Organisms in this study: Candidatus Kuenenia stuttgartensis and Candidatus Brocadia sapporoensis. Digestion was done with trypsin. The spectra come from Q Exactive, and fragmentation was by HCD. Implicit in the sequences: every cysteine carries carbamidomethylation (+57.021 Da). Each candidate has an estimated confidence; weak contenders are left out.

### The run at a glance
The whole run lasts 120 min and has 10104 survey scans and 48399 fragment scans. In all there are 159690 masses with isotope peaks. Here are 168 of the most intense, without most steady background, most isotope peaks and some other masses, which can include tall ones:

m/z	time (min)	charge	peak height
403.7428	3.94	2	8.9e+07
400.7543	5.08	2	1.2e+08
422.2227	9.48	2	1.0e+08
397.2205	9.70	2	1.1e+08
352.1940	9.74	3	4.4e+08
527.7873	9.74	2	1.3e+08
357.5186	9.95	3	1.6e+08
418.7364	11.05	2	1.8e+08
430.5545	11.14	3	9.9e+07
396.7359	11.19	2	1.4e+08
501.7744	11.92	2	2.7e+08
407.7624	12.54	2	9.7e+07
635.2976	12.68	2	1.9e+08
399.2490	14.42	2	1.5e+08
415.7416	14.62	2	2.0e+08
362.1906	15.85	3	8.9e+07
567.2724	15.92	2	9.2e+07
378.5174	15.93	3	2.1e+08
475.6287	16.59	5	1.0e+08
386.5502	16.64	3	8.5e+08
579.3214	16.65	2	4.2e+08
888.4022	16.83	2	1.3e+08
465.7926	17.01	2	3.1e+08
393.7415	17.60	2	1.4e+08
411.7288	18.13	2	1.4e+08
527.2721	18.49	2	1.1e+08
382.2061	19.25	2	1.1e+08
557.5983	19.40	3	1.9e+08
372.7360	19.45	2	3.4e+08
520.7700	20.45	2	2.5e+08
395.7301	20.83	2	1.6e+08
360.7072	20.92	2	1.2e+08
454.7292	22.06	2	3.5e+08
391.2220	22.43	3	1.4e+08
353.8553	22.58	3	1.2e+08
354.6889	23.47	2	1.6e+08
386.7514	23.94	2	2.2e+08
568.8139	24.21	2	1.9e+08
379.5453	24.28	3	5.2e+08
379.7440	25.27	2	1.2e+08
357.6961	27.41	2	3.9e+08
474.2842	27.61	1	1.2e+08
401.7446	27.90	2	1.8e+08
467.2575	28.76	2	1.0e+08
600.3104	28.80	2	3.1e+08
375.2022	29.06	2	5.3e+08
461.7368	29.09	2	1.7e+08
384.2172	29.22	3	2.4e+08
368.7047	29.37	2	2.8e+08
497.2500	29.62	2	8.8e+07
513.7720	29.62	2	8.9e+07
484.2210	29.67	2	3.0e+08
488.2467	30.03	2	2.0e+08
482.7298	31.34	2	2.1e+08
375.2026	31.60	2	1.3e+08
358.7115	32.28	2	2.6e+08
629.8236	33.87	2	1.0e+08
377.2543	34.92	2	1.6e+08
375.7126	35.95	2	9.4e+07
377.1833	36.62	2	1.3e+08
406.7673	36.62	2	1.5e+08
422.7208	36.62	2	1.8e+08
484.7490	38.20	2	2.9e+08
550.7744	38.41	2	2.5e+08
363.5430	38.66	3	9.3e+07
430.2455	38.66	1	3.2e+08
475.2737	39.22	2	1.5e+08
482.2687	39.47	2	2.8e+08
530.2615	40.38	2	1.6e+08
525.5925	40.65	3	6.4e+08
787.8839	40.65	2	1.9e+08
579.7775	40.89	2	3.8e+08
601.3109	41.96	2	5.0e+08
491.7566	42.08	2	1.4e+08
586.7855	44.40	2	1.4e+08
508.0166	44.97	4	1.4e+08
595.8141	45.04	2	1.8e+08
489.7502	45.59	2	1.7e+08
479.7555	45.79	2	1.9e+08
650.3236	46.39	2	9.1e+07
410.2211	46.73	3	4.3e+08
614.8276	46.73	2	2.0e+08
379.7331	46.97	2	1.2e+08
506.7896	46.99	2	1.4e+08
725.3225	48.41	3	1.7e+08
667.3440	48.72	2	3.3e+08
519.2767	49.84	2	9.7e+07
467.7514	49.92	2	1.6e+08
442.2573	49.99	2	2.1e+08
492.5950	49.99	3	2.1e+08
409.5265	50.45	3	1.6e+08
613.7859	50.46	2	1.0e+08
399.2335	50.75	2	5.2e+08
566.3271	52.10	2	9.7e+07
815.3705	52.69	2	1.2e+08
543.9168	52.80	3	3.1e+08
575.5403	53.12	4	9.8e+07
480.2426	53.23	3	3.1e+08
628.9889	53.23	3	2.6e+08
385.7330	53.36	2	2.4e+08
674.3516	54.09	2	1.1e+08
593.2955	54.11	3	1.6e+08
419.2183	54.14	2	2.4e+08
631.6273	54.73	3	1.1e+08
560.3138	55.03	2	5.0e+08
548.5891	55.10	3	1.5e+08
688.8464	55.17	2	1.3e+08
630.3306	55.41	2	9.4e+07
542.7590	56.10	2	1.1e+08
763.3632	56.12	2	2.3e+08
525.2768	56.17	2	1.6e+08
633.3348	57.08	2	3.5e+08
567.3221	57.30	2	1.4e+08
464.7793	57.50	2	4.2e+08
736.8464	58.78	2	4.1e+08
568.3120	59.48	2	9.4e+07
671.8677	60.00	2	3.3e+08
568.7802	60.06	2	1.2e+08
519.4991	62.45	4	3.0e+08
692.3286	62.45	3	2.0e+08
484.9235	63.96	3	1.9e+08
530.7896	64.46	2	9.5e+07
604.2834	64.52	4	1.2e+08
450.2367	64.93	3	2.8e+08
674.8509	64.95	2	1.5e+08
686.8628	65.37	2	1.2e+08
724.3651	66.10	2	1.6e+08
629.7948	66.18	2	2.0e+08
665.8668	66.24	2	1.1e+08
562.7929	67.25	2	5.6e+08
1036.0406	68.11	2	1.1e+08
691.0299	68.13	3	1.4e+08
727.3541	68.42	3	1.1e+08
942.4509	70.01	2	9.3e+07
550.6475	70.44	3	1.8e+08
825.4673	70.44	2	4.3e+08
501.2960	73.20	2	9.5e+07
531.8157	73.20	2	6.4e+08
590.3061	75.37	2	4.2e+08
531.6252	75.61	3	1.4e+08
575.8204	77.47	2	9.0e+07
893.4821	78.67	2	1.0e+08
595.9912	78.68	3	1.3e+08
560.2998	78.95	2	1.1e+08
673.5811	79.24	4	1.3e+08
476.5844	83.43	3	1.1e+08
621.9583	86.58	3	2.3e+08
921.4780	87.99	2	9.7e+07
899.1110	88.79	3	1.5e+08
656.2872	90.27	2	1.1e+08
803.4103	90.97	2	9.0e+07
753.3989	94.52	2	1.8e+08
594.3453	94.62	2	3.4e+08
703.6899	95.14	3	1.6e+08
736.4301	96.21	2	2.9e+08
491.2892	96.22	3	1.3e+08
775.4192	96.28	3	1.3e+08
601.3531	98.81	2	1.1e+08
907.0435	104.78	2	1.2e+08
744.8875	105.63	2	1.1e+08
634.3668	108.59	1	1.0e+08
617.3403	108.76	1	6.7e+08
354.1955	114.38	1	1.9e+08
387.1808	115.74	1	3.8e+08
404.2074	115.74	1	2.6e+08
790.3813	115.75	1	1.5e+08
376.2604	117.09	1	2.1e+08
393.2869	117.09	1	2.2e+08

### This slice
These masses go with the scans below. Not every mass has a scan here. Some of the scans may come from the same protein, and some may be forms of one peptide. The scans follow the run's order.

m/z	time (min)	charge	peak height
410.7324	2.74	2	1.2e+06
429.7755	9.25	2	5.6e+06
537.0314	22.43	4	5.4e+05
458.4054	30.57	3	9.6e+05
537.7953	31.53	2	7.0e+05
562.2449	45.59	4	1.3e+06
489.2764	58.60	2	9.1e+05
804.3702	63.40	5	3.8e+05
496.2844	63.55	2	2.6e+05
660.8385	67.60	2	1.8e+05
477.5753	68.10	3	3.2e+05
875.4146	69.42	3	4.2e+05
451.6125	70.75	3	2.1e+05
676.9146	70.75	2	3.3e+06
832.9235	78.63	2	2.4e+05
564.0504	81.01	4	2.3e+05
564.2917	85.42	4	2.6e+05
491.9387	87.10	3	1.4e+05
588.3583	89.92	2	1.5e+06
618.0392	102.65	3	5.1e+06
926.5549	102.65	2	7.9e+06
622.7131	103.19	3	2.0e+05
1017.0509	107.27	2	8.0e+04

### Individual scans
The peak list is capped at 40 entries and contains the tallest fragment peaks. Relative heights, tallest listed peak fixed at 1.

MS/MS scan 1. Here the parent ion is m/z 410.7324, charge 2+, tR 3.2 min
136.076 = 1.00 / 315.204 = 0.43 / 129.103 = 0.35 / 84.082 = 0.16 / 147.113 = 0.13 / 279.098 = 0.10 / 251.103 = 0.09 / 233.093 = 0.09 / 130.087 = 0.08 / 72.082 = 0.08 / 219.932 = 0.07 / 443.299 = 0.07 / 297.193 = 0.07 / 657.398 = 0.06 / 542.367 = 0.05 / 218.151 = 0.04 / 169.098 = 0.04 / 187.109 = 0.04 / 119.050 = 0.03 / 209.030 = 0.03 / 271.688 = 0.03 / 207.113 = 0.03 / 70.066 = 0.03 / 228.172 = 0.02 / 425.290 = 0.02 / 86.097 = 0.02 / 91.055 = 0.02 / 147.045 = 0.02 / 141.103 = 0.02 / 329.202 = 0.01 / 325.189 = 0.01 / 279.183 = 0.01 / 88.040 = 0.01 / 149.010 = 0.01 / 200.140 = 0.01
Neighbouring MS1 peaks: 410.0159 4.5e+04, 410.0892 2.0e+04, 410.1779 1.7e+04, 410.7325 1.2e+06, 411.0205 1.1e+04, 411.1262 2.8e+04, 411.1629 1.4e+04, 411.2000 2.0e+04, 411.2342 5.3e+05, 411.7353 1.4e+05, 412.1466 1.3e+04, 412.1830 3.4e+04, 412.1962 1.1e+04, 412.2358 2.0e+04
Best hit: YDVKPAK
Certainty: 99%
From: Assembly factor of hydrazine dehydrogenase (KsCSTR_42650, Q1PXB2, Kuenenia stuttgartiensis)
Peaks accounted for: Imm-P = 70.066; Imm-V = 72.082; Imm-K-NH3 = 84.082; Imm-D = 88.040; y1-H2O = 129.103; y1-NH3 = 130.087; Imm-Y = 136.076; PA-CO internal = 141.103; y1 = 147.113; PA internal = 169.098; y2-H2O = 200.140; y2 = 218.151; VK internal = 228.172; a2 = 251.103; y5++ = 271.688; b2 = 279.098; y3-H2O = 297.193; y3 = 315.204; y6++ = 329.202; y4-H2O = 425.290; y4 = 443.299; y5 = 542.367; y6 = 657.398

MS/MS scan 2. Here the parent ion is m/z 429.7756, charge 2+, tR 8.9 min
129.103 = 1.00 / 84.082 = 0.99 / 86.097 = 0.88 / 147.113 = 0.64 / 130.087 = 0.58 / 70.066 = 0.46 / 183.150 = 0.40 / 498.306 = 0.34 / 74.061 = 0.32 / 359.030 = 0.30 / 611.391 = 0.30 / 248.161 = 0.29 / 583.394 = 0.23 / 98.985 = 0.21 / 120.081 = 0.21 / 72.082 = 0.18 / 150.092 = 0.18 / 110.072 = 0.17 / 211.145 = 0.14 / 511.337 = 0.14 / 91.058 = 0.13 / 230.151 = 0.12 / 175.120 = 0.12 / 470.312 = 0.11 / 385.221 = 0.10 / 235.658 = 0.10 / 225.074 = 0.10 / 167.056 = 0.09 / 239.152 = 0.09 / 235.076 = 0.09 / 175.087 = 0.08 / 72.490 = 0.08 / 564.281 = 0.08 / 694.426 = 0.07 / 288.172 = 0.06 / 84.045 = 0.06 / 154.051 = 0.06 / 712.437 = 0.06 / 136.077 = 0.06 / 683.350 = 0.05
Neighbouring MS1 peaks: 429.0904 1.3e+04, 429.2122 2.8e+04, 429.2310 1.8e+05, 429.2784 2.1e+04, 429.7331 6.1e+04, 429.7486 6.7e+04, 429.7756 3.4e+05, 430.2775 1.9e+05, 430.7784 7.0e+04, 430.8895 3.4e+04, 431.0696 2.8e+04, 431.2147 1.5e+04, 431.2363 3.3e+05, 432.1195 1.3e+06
Best hit: VREIITK
Certainty: 99%
From: Acyl carrier protein (acpP, Q1PYH5, Kuenenia stuttgartiensis)
Peaks accounted for: Imm-V = 72.082; Imm-T = 74.061; Imm-E-H2O = 84.045; Imm-K-NH3 = 84.082; Imm-L/I = 86.097; y1-H2O = 129.103; y1-NH3 = 130.087; y1 = 147.113; y2-H2O = 230.151; b2-NH3 = 239.152; y2 = 248.161; b3 = 385.221; a4 = 470.312; b4 = 498.306; a5 = 583.394; b5 = 611.391; b6-H2O = 694.426; b6 = 712.437

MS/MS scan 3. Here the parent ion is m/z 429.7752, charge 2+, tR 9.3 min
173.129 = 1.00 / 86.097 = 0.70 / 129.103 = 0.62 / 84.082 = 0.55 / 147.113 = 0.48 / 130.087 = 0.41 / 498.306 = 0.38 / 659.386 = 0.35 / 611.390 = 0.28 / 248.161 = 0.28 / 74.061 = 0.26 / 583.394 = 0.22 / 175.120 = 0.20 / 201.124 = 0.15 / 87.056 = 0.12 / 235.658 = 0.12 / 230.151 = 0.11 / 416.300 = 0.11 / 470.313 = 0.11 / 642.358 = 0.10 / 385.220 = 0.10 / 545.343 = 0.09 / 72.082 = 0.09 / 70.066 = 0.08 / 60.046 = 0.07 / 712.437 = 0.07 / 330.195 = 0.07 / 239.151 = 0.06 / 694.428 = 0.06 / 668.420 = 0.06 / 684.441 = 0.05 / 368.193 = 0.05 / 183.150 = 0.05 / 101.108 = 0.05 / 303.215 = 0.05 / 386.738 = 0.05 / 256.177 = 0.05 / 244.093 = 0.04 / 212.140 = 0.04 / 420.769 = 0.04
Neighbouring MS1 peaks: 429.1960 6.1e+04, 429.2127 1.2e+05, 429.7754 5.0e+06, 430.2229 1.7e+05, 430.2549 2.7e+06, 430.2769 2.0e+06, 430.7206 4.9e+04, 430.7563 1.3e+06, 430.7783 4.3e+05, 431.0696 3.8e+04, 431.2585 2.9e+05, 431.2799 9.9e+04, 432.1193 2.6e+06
The same precursor as scan 2 and at about the same time. Shared peaks include scan 2's b3, b4, b5, b6, y1 and y2.
Best hit: VREIITK
Certainty: 98%
From: Acyl carrier protein (acpP, Q1PYH5, Kuenenia stuttgartiensis)
Peaks accounted for: Imm-V = 72.082; Imm-T = 74.061; Imm-K-NH3 = 84.082; Imm-L/I = 86.097; Imm-K = 101.108; y1-H2O = 129.103; y1-NH3 = 130.087; y1 = 147.113; y2-H2O = 230.151; b2-NH3 = 239.151; y2 = 248.161; b2 = 256.177; b3-NH3 = 368.193; b3 = 385.220; precursor-H2O++ = 420.769; a4 = 470.313; b4 = 498.306; a5 = 583.394; b5 = 611.390; a6 = 684.441; b6-H2O = 694.428; b6 = 712.437

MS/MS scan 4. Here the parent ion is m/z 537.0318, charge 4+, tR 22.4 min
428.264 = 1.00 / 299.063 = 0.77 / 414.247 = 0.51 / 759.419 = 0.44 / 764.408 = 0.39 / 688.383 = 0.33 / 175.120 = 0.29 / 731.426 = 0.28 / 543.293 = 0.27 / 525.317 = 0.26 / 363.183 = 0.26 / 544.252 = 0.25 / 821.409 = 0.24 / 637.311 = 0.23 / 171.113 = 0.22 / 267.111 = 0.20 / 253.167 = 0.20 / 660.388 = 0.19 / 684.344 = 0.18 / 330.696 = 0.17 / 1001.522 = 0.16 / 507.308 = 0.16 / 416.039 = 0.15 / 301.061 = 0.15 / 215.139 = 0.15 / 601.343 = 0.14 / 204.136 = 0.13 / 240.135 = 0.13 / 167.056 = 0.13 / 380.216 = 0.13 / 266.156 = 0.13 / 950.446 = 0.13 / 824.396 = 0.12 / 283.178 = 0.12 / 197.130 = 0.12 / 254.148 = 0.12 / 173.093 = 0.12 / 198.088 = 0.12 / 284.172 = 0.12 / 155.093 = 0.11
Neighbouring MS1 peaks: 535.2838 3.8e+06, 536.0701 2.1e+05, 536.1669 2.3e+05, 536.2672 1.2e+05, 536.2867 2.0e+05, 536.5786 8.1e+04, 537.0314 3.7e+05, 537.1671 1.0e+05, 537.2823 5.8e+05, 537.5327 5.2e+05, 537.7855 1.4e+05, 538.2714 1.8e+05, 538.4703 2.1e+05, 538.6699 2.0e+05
Best hit: LRPGTYAISVHEHGGQSAHK
Certainty: 90%
From: Assembly factor of hydrazine dehydrogenase (KsCSTR_42650, Q1PXB2, Kuenenia stuttgartiensis)
Peaks accounted for: b3-H2O++ = 175.120; b2-NH3 = 253.167; y2 = 284.172; b7++ = 380.216; b5-H2O = 507.308; b5 = 525.317; y10++ = 544.252; y12++ = 637.311; a6 = 660.388; y7 = 684.344; b6 = 688.383; a7 = 731.426; b7 = 759.419; y8 = 821.409; y9 = 950.446

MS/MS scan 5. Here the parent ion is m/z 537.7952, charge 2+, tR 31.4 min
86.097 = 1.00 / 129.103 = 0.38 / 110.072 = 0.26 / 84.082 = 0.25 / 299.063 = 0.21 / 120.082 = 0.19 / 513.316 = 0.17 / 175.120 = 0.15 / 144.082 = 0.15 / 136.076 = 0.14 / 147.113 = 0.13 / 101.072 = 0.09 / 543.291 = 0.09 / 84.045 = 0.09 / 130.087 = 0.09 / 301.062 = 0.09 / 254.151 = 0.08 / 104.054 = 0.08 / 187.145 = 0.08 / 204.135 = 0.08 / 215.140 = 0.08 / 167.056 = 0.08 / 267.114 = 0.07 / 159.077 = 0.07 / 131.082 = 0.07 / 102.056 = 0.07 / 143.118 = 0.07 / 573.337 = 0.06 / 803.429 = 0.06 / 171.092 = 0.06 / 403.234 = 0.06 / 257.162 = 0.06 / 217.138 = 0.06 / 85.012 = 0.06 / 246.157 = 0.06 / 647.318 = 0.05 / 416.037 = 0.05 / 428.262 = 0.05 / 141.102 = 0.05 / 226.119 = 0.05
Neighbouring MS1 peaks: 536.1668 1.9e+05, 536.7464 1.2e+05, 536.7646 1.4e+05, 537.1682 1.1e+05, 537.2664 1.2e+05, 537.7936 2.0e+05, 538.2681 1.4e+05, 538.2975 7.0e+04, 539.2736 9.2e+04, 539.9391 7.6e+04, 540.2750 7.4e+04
Best hit: GTLTEGLAQGK
Certainty: 99%
From: Similar to NAD(P) oxidoreductase, FAD-containing subunit (KSMBR1_2054, Q1PV42, Kuenenia stuttgartiensis)
Peaks accounted for: Imm-E-H2O = 84.045; Imm-K-NH3 = 84.082; Imm-L/I = 86.097; Imm-Q = 101.072; Imm-E = 102.056; y1-H2O = 129.103; y1-NH3 = 130.087; a2 = 131.082; y1 = 147.113; b2 = 159.077; y2 = 204.135; b3-H2O = 254.151; y4 = 403.234; y6 = 573.337; y8 = 803.429

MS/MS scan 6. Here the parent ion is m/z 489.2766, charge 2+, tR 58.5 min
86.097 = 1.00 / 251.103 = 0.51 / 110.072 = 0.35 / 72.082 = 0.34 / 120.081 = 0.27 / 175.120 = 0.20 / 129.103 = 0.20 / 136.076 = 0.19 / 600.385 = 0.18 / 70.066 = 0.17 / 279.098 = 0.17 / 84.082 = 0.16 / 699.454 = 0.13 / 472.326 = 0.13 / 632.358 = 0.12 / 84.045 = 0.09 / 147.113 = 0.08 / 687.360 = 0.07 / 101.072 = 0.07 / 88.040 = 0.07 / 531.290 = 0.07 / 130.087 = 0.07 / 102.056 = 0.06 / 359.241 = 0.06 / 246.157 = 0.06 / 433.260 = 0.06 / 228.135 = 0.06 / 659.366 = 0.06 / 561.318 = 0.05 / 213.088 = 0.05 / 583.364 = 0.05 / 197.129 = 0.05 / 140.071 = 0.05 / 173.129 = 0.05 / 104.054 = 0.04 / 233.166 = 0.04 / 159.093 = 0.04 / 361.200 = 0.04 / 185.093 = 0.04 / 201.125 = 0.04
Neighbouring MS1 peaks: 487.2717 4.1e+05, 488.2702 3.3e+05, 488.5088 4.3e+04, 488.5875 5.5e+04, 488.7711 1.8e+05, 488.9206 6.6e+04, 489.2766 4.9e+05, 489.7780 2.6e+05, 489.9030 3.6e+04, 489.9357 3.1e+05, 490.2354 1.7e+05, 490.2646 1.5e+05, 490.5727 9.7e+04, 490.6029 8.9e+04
Best hit: DYVQLIAR
Certainty: 99%
From: Similar to NAD(P) oxidoreductase, FAD-containing subunit (KSMBR1_2054, Q1PV42, Kuenenia stuttgartiensis)
Peaks accounted for: Imm-V = 72.082; Imm-Q-NH3 = 84.045; Imm-L/I = 86.097; a1 = 88.040; Imm-Q = 101.072; Imm-Y = 136.076; y1 = 175.120; VQ internal = 228.135; y2 = 246.157; a2 = 251.103; b2 = 279.098; y3 = 359.241; y4 = 472.326; y5-NH3 = 583.364; y5 = 600.385; y6 = 699.454

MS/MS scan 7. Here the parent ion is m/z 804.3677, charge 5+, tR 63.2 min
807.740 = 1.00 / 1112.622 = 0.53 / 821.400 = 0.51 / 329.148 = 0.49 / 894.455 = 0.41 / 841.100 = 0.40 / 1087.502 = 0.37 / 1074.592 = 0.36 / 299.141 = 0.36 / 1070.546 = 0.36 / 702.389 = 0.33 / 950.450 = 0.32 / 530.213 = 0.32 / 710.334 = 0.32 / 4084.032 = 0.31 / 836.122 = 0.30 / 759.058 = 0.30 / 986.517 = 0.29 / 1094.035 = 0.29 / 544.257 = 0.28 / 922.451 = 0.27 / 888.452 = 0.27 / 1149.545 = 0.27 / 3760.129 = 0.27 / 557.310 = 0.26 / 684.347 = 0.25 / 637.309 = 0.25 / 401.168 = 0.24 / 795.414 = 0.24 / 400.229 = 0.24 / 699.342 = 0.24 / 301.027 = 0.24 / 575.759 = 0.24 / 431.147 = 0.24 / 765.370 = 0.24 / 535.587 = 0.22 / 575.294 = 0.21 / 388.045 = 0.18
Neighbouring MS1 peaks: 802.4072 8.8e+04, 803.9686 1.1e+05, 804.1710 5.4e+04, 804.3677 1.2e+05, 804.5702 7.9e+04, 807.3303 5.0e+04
Best hit: VGDEECTTGNN[Deamidated]GTCVFELRPGTYAISVHEHGGQSAHK via the M+2 peak
Certainty: 50%
Also possible: VGDEECTTGN[Deamidated]NGTCVFELRPGTYAISVHEHGGQSAHK via the M+2 peak (prob. 10%)
From: Assembly factor of hydrazine dehydrogenase (KsCSTR_42650, Q1PXB2, Kuenenia stuttgartiensis), if the peptide is right
Peaks accounted for (top candidate): b4 = 401.168; b5 = 530.213; y10++ = 544.257; y12++ = 637.309; y7 = 684.347; y22+++ = 807.740; y8 = 821.400; y9 = 950.450; y10 = 1087.502

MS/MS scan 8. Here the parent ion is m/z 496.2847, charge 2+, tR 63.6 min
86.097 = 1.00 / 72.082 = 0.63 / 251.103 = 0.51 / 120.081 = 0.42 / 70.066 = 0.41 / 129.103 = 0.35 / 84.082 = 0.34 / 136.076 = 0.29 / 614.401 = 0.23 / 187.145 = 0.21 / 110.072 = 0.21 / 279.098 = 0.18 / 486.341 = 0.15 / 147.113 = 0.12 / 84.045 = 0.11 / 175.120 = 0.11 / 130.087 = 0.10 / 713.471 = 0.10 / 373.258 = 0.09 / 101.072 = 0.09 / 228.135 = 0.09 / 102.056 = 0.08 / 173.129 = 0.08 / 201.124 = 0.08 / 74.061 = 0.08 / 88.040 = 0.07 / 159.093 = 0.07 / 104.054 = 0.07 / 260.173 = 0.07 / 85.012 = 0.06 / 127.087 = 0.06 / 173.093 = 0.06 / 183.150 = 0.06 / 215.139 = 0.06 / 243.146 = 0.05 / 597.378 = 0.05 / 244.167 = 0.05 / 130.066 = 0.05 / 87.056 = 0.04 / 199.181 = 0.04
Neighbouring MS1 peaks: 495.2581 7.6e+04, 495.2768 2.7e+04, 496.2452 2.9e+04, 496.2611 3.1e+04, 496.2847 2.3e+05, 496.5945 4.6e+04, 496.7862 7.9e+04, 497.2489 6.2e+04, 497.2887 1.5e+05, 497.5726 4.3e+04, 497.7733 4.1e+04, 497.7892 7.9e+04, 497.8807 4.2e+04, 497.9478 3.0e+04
Compared with scan 6, the neutral mass is about 14.02 Da heavier. Shared peaks include that scan's b2. Moved by the same mass: that scan's y2 to 260.173, y3 to 373.258, y4 to 486.341, y5 to 614.401, y6 to 713.471.
Best hit: DYVQLIAR[Methyl]
Certainty: 60%
From: Similar to NAD(P) oxidoreductase, FAD-containing subunit (KSMBR1_2054, Q1PV42, Kuenenia stuttgartiensis), if the peptide is right
Peaks accounted for: Imm-V = 72.082; Imm-Q-NH3 = 84.045; Imm-L/I = 86.097; a1 = 88.040; Imm-Q = 101.072; Imm-Y = 136.076; VQ internal = 228.135; y2-NH3 = 243.146; a2 = 251.103; y2 = 260.173; b2 = 279.098; y3 = 373.258; y4 = 486.341; y5-NH3 = 597.378; y5 = 614.401; y6 = 713.471

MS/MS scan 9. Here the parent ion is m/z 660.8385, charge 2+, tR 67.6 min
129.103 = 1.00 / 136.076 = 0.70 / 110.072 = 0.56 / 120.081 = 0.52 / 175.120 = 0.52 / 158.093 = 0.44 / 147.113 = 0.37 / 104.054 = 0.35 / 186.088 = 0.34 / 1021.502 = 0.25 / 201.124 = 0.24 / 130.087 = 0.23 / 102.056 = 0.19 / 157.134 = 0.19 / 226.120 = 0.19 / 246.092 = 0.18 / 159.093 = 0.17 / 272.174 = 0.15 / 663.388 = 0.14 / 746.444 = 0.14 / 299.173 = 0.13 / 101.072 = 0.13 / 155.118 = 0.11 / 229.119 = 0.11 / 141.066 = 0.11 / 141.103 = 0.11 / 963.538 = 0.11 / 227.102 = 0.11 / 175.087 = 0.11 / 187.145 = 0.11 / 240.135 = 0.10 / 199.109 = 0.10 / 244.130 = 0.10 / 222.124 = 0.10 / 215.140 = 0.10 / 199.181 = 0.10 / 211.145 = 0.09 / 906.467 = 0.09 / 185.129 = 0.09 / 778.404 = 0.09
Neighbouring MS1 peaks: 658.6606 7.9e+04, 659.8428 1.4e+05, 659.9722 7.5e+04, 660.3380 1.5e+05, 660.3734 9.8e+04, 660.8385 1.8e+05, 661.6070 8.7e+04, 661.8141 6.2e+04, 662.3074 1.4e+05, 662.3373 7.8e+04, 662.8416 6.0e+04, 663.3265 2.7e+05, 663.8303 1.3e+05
Best hit: NAIDQDVEFIR via the M+1 peak
Certainty: 99%
From: Similar to NAD(P) oxidoreductase, FAD-containing subunit (KSMBR1_2054, Q1PV42, Kuenenia stuttgartiensis)
Peaks accounted for: Imm-Q = 101.072; Imm-E = 102.056; Imm-F = 120.081; a2 = 158.093; y1 = 175.120; b2 = 186.088; b3 = 299.173; y5 = 663.388; y6 = 778.404; y7 = 906.467; y8 = 1021.502

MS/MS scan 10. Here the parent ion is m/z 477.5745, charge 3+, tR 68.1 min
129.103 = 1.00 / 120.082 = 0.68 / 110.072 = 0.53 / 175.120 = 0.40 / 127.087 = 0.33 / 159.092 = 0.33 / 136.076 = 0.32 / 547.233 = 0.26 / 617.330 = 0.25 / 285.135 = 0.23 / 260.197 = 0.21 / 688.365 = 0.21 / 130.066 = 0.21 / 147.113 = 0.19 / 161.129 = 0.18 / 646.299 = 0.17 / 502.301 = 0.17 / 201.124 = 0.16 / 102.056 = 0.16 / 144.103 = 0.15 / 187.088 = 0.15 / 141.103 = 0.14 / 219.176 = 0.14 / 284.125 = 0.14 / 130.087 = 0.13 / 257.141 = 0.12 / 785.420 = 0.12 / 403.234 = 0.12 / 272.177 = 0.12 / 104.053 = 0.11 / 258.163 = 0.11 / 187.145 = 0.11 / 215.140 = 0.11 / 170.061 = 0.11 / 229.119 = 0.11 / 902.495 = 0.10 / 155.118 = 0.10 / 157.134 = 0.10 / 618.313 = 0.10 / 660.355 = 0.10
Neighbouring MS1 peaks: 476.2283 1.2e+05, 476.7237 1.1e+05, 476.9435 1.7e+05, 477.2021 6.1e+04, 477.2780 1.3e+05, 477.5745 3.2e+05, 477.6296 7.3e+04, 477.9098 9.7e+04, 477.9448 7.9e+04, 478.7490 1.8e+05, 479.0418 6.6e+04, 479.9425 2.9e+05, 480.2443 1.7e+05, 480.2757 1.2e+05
Best hit: HFFDVPADVVER
Certainty: 99%
From: Uncharacterized protein (KSMBR1_2909, Q1PXE2, Kuenenia stuttgartiensis)
Peaks accounted for: Imm-E = 102.056; Imm-H = 110.072; Imm-F = 120.082; y1 = 175.120; a2 = 257.141; PAD internal = 284.125; b2 = 285.135; y3 = 403.234; y4 = 502.301; b4 = 547.233; y5 = 617.330; b5 = 646.299; y6 = 688.365; y7 = 785.420

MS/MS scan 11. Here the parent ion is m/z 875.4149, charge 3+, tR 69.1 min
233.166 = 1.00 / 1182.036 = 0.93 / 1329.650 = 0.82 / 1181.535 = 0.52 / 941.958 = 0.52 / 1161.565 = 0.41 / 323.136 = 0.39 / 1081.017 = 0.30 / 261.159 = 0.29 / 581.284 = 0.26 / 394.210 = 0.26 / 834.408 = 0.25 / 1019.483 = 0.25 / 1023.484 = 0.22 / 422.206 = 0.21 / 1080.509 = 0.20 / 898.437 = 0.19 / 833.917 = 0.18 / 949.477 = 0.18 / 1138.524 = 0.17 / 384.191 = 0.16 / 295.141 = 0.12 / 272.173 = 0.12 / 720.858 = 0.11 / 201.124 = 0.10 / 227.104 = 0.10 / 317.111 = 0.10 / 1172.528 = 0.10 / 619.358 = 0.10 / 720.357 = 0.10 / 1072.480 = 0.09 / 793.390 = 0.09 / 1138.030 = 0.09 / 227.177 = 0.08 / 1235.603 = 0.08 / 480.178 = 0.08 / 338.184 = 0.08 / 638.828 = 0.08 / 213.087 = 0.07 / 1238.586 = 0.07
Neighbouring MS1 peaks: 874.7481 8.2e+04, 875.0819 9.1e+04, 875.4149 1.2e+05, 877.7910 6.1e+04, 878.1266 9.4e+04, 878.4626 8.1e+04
Best hit: FLSDNYSENIYTRPEQTYPER via the M+2 peak
Certainty: 98%
From: Similar to NAD(P) oxidoreductase, FAD-containing subunit (KSMBR1_2054, Q1PV42, Kuenenia stuttgartiensis)
Peaks accounted for: LS internal = 201.124; PE internal = 227.104; a2 = 233.166; b2 = 261.159; SDN internal = 317.111; y3-NH3 = 384.191; SDNY internal = 480.178; y10++ = 638.828; y11++ = 720.357; y11++ iso1 = 720.858; y6 = 793.390; y13++ = 833.917; y14++ = 898.437; y15++ = 941.958; y8 = 1019.483; y16++ = 1023.484; y17++ = 1080.509; y17++ iso1 = 1081.017; y18++ = 1138.030; y18++ iso1 = 1138.524; y19-H2O++ = 1172.528; y19++ = 1181.535; y19++ iso1 = 1182.036

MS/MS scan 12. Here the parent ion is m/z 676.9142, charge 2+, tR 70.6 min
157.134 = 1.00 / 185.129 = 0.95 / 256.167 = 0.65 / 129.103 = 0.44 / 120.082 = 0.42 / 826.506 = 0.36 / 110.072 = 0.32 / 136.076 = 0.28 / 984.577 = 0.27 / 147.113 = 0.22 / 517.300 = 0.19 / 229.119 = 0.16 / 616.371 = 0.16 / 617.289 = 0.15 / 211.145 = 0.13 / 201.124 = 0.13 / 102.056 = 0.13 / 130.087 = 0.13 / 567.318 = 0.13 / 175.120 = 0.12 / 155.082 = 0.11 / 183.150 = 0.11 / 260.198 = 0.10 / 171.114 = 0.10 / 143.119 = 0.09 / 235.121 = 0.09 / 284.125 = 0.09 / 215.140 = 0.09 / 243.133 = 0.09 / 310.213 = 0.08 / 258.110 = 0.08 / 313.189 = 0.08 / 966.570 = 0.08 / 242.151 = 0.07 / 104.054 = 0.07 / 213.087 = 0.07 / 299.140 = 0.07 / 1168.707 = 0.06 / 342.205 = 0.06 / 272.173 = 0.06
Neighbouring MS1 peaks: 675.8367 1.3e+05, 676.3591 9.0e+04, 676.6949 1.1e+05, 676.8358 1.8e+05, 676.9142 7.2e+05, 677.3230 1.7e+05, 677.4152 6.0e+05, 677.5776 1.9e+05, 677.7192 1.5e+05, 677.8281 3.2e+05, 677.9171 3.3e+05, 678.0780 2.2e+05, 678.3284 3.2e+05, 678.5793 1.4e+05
Best hit: AIAIGTPIVGAEIK
Certainty: 99%
From: Assembly factor of hydrazine dehydrogenase (KsCSTR_42650, Q1PXB2, Kuenenia stuttgartiensis)
Peaks accounted for: Imm-E = 102.056; y1-H2O = 129.103; y1-NH3 = 130.087; IG-CO internal = 143.119; y1 = 147.113; a2 = 157.134; IG internal = 171.114; PI-CO internal = 183.150; b2 = 185.129; PI internal = 211.145; EI-CO internal = 215.140; AIG internal = 242.151; EI internal = 243.133; b3 = 256.167; GAE internal = 258.110; y2 = 260.198; PIV internal = 310.213; y5 = 517.300; PIVGAE internal = 567.318; y6 = 616.371; y8 = 826.506; y10-H2O = 966.570; y10 = 984.577; y12 = 1168.707

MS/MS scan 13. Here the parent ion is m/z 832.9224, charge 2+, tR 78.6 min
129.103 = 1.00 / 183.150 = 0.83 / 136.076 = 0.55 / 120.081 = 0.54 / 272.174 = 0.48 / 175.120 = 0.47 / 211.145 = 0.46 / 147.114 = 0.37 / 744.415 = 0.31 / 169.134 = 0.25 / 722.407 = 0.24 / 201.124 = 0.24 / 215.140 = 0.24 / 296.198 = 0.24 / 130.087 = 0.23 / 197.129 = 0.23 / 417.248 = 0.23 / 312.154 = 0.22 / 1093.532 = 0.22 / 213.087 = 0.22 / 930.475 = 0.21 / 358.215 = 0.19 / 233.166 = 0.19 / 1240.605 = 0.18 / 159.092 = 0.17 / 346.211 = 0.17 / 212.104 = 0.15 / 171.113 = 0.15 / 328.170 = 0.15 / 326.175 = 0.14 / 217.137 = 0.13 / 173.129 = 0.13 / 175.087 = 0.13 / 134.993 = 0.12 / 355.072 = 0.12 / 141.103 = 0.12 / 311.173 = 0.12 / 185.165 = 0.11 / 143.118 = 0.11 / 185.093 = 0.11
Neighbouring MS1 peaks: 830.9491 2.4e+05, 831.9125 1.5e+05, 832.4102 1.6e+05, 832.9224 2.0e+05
Best hit: VDPIFYGEPMVAAQK
Certainty: 99%
From: Uncharacterized protein (KSMBR1_2909, Q1PXE2, Kuenenia stuttgartiensis)
Peaks accounted for: Imm-F = 120.081; y1-H2O = 129.103; y1-NH3 = 130.087; Imm-Y = 136.076; y1 = 147.114; b3 = 312.154; DPI internal = 326.175; PMV internal = 328.170; y3 = 346.211; PIF internal = 358.215; y4 = 417.248; y7 = 744.415; y9 = 930.475; y10 = 1093.532; y11 = 1240.605

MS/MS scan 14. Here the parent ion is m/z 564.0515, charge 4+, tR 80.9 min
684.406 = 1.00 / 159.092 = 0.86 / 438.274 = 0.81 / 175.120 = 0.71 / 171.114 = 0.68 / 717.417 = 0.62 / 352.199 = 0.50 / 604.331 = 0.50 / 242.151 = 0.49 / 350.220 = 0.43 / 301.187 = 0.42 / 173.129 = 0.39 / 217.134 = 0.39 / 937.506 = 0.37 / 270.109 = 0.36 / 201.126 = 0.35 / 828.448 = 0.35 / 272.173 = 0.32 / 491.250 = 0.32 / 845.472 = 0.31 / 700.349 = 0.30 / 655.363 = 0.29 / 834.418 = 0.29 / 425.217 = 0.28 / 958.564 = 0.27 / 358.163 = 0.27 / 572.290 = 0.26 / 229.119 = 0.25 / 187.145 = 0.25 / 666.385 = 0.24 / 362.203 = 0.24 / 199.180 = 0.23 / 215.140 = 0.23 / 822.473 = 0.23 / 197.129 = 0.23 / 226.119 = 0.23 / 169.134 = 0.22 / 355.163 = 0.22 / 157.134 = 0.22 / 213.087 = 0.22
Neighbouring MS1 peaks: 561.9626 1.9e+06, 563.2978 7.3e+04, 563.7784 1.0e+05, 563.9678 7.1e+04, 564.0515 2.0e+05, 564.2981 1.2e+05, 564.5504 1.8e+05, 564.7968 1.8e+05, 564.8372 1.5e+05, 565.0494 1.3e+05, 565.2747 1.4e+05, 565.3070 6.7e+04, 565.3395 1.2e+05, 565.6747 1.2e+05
Best hit: SSHLFQPFPDGLKDPALIDR
Certainty: 90%
From: Uncharacterized protein (KSMBR1_2909, Q1PXE2, Kuenenia stuttgartiensis)
Peaks accounted for: y1 = 175.120; PDG internal = 270.109; b4 = 425.217; b5 = 572.290; y12++ = 655.363; y6 = 684.406; b6 = 700.349

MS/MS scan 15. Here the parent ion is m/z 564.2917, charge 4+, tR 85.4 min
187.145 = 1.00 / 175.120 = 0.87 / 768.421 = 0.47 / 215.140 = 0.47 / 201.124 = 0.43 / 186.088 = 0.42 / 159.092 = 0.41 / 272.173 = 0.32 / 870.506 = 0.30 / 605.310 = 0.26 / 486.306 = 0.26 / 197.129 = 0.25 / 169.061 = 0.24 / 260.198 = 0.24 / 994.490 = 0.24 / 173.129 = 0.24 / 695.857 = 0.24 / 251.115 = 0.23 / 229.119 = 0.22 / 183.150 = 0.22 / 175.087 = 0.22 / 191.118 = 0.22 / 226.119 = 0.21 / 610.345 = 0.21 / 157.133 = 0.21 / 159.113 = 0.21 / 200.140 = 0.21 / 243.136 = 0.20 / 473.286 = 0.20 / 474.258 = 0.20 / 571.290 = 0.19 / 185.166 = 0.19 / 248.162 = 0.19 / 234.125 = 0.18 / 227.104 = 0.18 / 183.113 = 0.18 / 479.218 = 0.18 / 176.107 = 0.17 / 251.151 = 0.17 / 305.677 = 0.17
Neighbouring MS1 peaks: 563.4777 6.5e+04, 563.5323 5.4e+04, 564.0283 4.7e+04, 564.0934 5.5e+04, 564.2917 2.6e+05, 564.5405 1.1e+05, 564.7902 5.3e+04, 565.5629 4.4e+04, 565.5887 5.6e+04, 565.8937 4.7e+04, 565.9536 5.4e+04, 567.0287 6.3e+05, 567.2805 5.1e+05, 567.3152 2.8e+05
Best hit: ANFTESVDKYFALGTHLNAR
Certainty: 90%
From: Uncharacterized protein (KSMBR1_2909, Q1PXE2, Kuenenia stuttgartiensis)
Peaks accounted for: b2-NH3 = 169.061; y1 = 175.120; b2 = 186.088; y5++ = 305.677; y4 = 473.286; y5 = 610.345; y7 = 768.421

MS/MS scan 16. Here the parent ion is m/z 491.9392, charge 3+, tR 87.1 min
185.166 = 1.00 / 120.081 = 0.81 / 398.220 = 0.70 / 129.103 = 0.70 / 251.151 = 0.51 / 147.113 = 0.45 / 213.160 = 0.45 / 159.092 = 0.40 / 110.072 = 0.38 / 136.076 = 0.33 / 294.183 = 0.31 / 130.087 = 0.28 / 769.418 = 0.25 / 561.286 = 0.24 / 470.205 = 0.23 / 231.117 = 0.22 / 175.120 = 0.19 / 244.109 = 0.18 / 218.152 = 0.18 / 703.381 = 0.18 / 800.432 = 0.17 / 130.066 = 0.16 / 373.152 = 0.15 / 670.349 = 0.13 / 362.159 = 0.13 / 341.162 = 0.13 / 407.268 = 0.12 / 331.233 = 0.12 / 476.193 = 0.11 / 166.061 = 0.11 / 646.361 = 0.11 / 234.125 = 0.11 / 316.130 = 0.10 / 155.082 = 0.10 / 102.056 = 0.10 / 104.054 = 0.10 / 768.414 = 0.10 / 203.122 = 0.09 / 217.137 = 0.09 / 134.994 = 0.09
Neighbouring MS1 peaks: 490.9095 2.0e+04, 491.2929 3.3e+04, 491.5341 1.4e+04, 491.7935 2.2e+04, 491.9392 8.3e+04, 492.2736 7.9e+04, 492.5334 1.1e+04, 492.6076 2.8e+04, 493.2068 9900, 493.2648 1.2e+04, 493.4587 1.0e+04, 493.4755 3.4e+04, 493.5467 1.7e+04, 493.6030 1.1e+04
Best hit: LHFYLPGWEIAK
Certainty: 99%
From: Uncharacterized protein (KSMBR1_2909, Q1PXE2, Kuenenia stuttgartiensis)
Peaks accounted for: Imm-E = 102.056; Imm-H = 110.072; Imm-F = 120.081; y1-H2O = 129.103; y1-NH3 = 130.087; Imm-Y = 136.076; y1 = 147.113; PG internal = 155.082; Imm-W = 159.092; y2 = 218.152; GW internal = 244.109; b2 = 251.151; WE internal = 316.130; y3 = 331.233; PGW internal = 341.162; GWE internal = 373.152; b3 = 398.220; PGWE internal = 470.205; b4 = 561.286; y5 = 646.361; y6 = 703.381; y7 = 800.432

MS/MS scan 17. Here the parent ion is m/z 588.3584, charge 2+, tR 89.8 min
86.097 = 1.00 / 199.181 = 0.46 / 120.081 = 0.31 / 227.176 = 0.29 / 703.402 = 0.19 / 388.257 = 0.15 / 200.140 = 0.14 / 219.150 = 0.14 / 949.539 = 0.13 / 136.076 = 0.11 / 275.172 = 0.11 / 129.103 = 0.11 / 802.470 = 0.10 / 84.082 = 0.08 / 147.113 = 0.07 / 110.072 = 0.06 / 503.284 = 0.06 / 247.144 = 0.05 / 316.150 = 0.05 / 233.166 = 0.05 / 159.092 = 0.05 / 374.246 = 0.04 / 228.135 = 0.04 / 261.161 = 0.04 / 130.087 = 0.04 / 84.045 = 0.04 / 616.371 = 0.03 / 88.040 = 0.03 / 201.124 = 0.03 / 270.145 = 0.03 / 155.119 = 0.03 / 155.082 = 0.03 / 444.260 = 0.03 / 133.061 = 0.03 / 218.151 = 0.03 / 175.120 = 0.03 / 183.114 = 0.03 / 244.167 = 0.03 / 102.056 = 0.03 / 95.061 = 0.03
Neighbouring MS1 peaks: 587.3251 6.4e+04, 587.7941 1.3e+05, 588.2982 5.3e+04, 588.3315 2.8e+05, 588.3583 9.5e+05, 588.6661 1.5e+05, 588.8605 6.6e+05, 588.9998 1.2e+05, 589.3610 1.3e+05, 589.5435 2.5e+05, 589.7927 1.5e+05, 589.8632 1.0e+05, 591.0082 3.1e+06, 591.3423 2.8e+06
Best hit: ILFVSLDLGAK
Certainty: 99%
From: Assembly factor of hydrazine dehydrogenase (KsCSTR_42650, Q1PXB2, Kuenenia stuttgartiensis)
Peaks accounted for: Imm-K-NH3 = 84.082; Imm-L/I = 86.097; Imm-D = 88.040; Imm-F = 120.081; y1-H2O = 129.103; y1-NH3 = 130.087; y1 = 147.113; a2 = 199.181; y2-H2O = 200.140; y2-NH3 = 201.124; y2 = 218.151; FV-CO internal = 219.150; b2 = 227.176; LF-CO internal = 233.166; FV internal = 247.144; LF internal = 261.161; y3 = 275.172; SLD internal = 316.150; b3 = 374.246; y4 = 388.257; y5 = 503.284; y6 = 616.371; y7 = 703.402; y8 = 802.470; y9 = 949.539

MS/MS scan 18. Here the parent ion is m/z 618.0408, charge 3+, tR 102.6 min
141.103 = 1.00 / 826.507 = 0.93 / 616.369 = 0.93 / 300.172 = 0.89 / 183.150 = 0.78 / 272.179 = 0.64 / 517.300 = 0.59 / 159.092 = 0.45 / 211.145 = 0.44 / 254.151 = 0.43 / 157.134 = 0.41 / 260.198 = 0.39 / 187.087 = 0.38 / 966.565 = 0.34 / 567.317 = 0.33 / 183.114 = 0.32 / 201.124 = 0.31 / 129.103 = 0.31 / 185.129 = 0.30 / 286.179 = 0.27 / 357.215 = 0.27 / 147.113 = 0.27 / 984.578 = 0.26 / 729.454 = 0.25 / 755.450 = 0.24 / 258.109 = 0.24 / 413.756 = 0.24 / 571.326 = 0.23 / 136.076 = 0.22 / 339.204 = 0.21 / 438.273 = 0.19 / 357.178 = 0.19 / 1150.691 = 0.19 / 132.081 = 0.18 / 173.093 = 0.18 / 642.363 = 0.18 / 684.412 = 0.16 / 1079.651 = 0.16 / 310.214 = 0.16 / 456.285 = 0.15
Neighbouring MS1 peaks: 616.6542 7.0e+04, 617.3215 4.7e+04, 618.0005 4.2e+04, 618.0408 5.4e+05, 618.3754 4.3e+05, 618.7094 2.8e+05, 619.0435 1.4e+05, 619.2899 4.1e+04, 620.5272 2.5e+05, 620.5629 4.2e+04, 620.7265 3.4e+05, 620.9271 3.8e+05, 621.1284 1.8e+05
Compared with scan 12, this peptide measures about 499.29 Da heavier. Recurring here: that scan's y1, y2, y5, y6, y8 and y10. Moved by the same mass: scan 12's b2 to 684.412 (b6 here), b3 to 755.450 (b7 here).
Best hit: LWVTAIAIGTPIVGAEIK
Certainty: 99%
From: Assembly factor of hydrazine dehydrogenase (KsCSTR_42650, Q1PXB2, Kuenenia stuttgartiensis)
Peaks accounted for: y1-H2O = 129.103; y1 = 147.113; AI-CO internal = 157.134; Imm-W = 159.092; TA internal = 173.093; VT-H2O internal = 183.114; PI-CO internal = 183.150; AI internal = 185.129; VT internal = 201.124; PI internal = 211.145; GAE internal = 258.109; y2 = 260.198; a2 = 272.179; TAI internal = 286.179; b2 = 300.172; PIV internal = 310.214; VGAE internal = 357.178; TAIA internal = 357.215; y8++ = 413.756; PIVGA internal = 438.273; y5 = 517.300; PIVGAE internal = 567.317; b5 = 571.326; y6 = 616.369; b6 = 684.412; y7 = 729.454; b7 = 755.450; y8 = 826.507; y10-H2O = 966.565; y10 = 984.578; y11-H2O = 1079.651; y12-H2O = 1150.691

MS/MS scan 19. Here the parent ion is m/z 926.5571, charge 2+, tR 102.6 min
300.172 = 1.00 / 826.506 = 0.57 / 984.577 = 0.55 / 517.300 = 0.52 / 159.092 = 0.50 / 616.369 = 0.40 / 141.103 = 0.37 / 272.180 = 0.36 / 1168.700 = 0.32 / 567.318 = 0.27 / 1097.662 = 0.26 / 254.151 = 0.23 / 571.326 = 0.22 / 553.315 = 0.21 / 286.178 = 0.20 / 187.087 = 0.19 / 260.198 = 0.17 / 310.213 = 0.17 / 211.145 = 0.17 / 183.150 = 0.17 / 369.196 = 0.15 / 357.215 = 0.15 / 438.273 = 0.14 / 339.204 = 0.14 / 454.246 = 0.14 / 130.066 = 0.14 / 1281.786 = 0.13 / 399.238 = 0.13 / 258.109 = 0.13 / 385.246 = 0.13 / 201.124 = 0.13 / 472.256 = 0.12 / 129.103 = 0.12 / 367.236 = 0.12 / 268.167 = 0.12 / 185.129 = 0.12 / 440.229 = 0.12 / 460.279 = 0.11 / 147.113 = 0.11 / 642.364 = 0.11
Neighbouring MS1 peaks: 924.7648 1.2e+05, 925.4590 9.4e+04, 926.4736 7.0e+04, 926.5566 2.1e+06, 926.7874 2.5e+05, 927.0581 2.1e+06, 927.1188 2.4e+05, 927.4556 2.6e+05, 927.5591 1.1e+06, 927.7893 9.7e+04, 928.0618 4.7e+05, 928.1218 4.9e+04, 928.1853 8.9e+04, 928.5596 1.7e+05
The same neutral mass as scan 18, at another charge and at about the same time. Shared peaks include that scan's b2, b5, y1, y2, y5, y6, y8 and y10.
Best hit: LWVTAIAIGTPIVGAEIK
Certainty: 99%
From: Assembly factor of hydrazine dehydrogenase (KsCSTR_42650, Q1PXB2, Kuenenia stuttgartiensis)
Peaks accounted for: y1-H2O = 129.103; y1 = 147.113; Imm-W = 159.092; PI-CO internal = 183.150; AI internal = 185.129; VT internal = 201.124; PI internal = 211.145; GAE internal = 258.109; y2 = 260.198; TAI-H2O internal = 268.167; a2 = 272.180; TAI internal = 286.178; b2 = 300.172; PIV internal = 310.213; TAIA internal = 357.215; PIVG internal = 367.236; VTAI internal = 385.246; b3 = 399.238; PIVGA internal = 438.273; y4 = 460.279; y5 = 517.300; b5-H2O = 553.315; PIVGAE internal = 567.318; b5 = 571.326; y6 = 616.369; y8 = 826.506; y10 = 984.577; y11 = 1097.662; y12 = 1168.700; y13 = 1281.786

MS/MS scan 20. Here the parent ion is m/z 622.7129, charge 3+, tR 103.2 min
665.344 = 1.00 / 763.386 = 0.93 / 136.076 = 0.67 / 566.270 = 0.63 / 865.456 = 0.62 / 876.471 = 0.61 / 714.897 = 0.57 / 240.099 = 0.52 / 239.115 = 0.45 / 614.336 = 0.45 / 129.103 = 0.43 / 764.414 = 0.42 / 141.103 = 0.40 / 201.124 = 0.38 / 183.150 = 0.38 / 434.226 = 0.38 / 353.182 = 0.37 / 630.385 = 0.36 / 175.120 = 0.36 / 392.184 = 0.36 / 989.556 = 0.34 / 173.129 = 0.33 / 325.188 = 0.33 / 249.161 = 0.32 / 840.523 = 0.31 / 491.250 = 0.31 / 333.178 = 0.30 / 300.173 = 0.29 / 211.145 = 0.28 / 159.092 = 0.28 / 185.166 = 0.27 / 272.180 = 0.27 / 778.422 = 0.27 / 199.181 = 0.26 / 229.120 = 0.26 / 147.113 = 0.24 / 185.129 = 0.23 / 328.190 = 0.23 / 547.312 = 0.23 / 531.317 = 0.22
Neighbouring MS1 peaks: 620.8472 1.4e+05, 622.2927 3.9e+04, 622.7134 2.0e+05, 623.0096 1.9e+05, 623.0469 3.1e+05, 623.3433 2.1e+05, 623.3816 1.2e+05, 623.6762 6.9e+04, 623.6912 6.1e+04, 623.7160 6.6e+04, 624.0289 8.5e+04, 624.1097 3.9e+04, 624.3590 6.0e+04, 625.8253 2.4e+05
Best hit: LWVTAIAIGTPIVGAE[Methyl]IK
Certainty: 35%
From: Assembly factor of hydrazine dehydrogenase (KsCSTR_42650, Q1PXB2, Kuenenia stuttgartiensis), if the peptide is right
Peaks accounted for: y1-H2O = 129.103; y1 = 147.113; Imm-W = 159.092; a2 = 272.180; b2 = 300.173; y5 = 531.317; y6 = 630.385; y8 = 840.523

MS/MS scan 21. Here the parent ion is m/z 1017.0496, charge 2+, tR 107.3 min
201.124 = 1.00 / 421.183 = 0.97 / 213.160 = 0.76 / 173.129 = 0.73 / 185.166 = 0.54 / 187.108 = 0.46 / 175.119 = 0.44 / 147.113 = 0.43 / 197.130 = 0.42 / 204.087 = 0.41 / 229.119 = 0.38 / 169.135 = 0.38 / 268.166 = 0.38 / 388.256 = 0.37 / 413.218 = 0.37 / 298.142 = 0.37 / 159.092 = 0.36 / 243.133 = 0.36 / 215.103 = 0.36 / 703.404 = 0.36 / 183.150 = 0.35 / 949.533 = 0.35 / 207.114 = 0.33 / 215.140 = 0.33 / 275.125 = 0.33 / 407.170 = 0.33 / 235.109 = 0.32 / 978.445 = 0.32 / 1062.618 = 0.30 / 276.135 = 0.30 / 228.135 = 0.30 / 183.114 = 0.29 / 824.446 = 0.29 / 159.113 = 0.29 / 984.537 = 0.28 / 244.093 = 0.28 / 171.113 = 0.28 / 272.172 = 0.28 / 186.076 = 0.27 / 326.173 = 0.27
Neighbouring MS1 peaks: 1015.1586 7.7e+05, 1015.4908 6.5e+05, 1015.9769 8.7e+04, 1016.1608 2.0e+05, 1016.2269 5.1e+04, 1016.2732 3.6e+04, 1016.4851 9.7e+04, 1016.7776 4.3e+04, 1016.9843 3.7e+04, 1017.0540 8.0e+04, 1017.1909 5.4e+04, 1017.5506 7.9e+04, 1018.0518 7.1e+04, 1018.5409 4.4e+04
Against scan 17, the neutral mass is about 857.38 Da heavier. The peaks in common include that scan's y1, y4, y7 and y9.
Best hit: EVSLEEGNILFVSLDLGAK
Certainty: 90%
From: Assembly factor of hydrazine dehydrogenase (KsCSTR_42650, Q1PXB2, Kuenenia stuttgartiensis)
Peaks accounted for: y1 = 147.113; a2 = 201.124; b2 = 229.119; b3-H2O = 298.142; y4 = 388.256; y7 = 703.404; y9 = 949.533; y10 = 1062.618

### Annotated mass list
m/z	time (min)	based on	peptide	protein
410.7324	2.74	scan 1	YDVKPAK	Assembly factor of hydrazine dehydrogenase (Q1PXB2)
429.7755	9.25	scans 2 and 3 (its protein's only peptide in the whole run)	VREIITK	acpP (rests on one peptide)
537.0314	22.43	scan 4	LRPGTYAISVHEHGGQSAHK	Assembly factor of hydrazine dehydrogenase (Q1PXB2)
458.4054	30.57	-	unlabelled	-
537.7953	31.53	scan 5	GTLTEGLAQGK	Similar to NAD(P) oxidoreductase, FAD-containing subunit (Q1PV42)
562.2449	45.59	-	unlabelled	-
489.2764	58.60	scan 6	DYVQLIAR	Similar to NAD(P) oxidoreductase, FAD-containing subunit (Q1PV42)
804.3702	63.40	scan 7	VGDEECTTGNN[Deamidated]GTCVFELRPGTYAISVHEHGGQSAHK via the M+2 peak (only a guess)	Assembly factor of hydrazine dehydrogenase (Q1PXB2), if the peptide is right
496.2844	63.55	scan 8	DYVQLIAR[Methyl] (uncertain)	Similar to NAD(P) oxidoreductase, FAD-containing subunit (Q1PV42), if the peptide is right
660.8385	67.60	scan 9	NAIDQDVEFIR via the M+1 peak	Similar to NAD(P) oxidoreductase, FAD-containing subunit (Q1PV42)
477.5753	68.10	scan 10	HFFDVPADVVER	Uncharacterized protein (Q1PXE2)
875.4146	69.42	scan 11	FLSDNYSENIYTRPEQTYPER via the M+2 peak	Similar to NAD(P) oxidoreductase, FAD-containing subunit (Q1PV42)
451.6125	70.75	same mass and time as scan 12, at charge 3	AIAIGTPIVGAEIK	Assembly factor of hydrazine dehydrogenase (Q1PXB2)
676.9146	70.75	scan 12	AIAIGTPIVGAEIK	Assembly factor of hydrazine dehydrogenase (Q1PXB2)
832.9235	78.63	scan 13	VDPIFYGEPMVAAQK	Uncharacterized protein (Q1PXE2)
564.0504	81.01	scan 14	SSHLFQPFPDGLKDPALIDR	Uncharacterized protein (Q1PXE2)
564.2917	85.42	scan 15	ANFTESVDKYFALGTHLNAR	Uncharacterized protein (Q1PXE2)
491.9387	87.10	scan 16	LHFYLPGWEIAK	Uncharacterized protein (Q1PXE2)
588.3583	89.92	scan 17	ILFVSLDLGAK	Assembly factor of hydrazine dehydrogenase (Q1PXB2)
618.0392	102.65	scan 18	LWVTAIAIGTPIVGAEIK	Assembly factor of hydrazine dehydrogenase (Q1PXB2)
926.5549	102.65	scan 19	LWVTAIAIGTPIVGAEIK	Assembly factor of hydrazine dehydrogenase (Q1PXB2)
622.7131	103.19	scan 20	LWVTAIAIGTPIVGAE[Methyl]IK (only a guess)	Assembly factor of hydrazine dehydrogenase (Q1PXB2), if the peptide is right
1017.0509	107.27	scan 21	EVSLEEGNILFVSLDLGAK	Assembly factor of hydrazine dehydrogenase (Q1PXB2)

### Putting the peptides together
- Scans 1, 4, 12, 17, 18, 19 and 21: 6 peptides of Assembly factor of hydrazine dehydrogenase (KsCSTR_42650, Q1PXB2, Kuenenia stuttgartiensis). These scans cover residues 56-80 and 98-136 of its 144 residues. Scans 7 and 20 may belong here too.
- Scans 5, 6, 9 and 11: 4 peptides of Similar to NAD(P) oxidoreductase, FAD-containing subunit (KSMBR1_2054, Q1PV42, Kuenenia stuttgartiensis). These scans cover residues 35-42, 91-111, 160-170 and 398-408 of its 700 residues. Scan 8 may belong here too.
- Scans 10, 13, 14, 15 and 16: 5 peptides of Uncharacterized protein (KSMBR1_2909, Q1PXE2, Kuenenia stuttgartiensis). These scans cover residues 330-361, 388-407 and 644-670 of its 674 residues.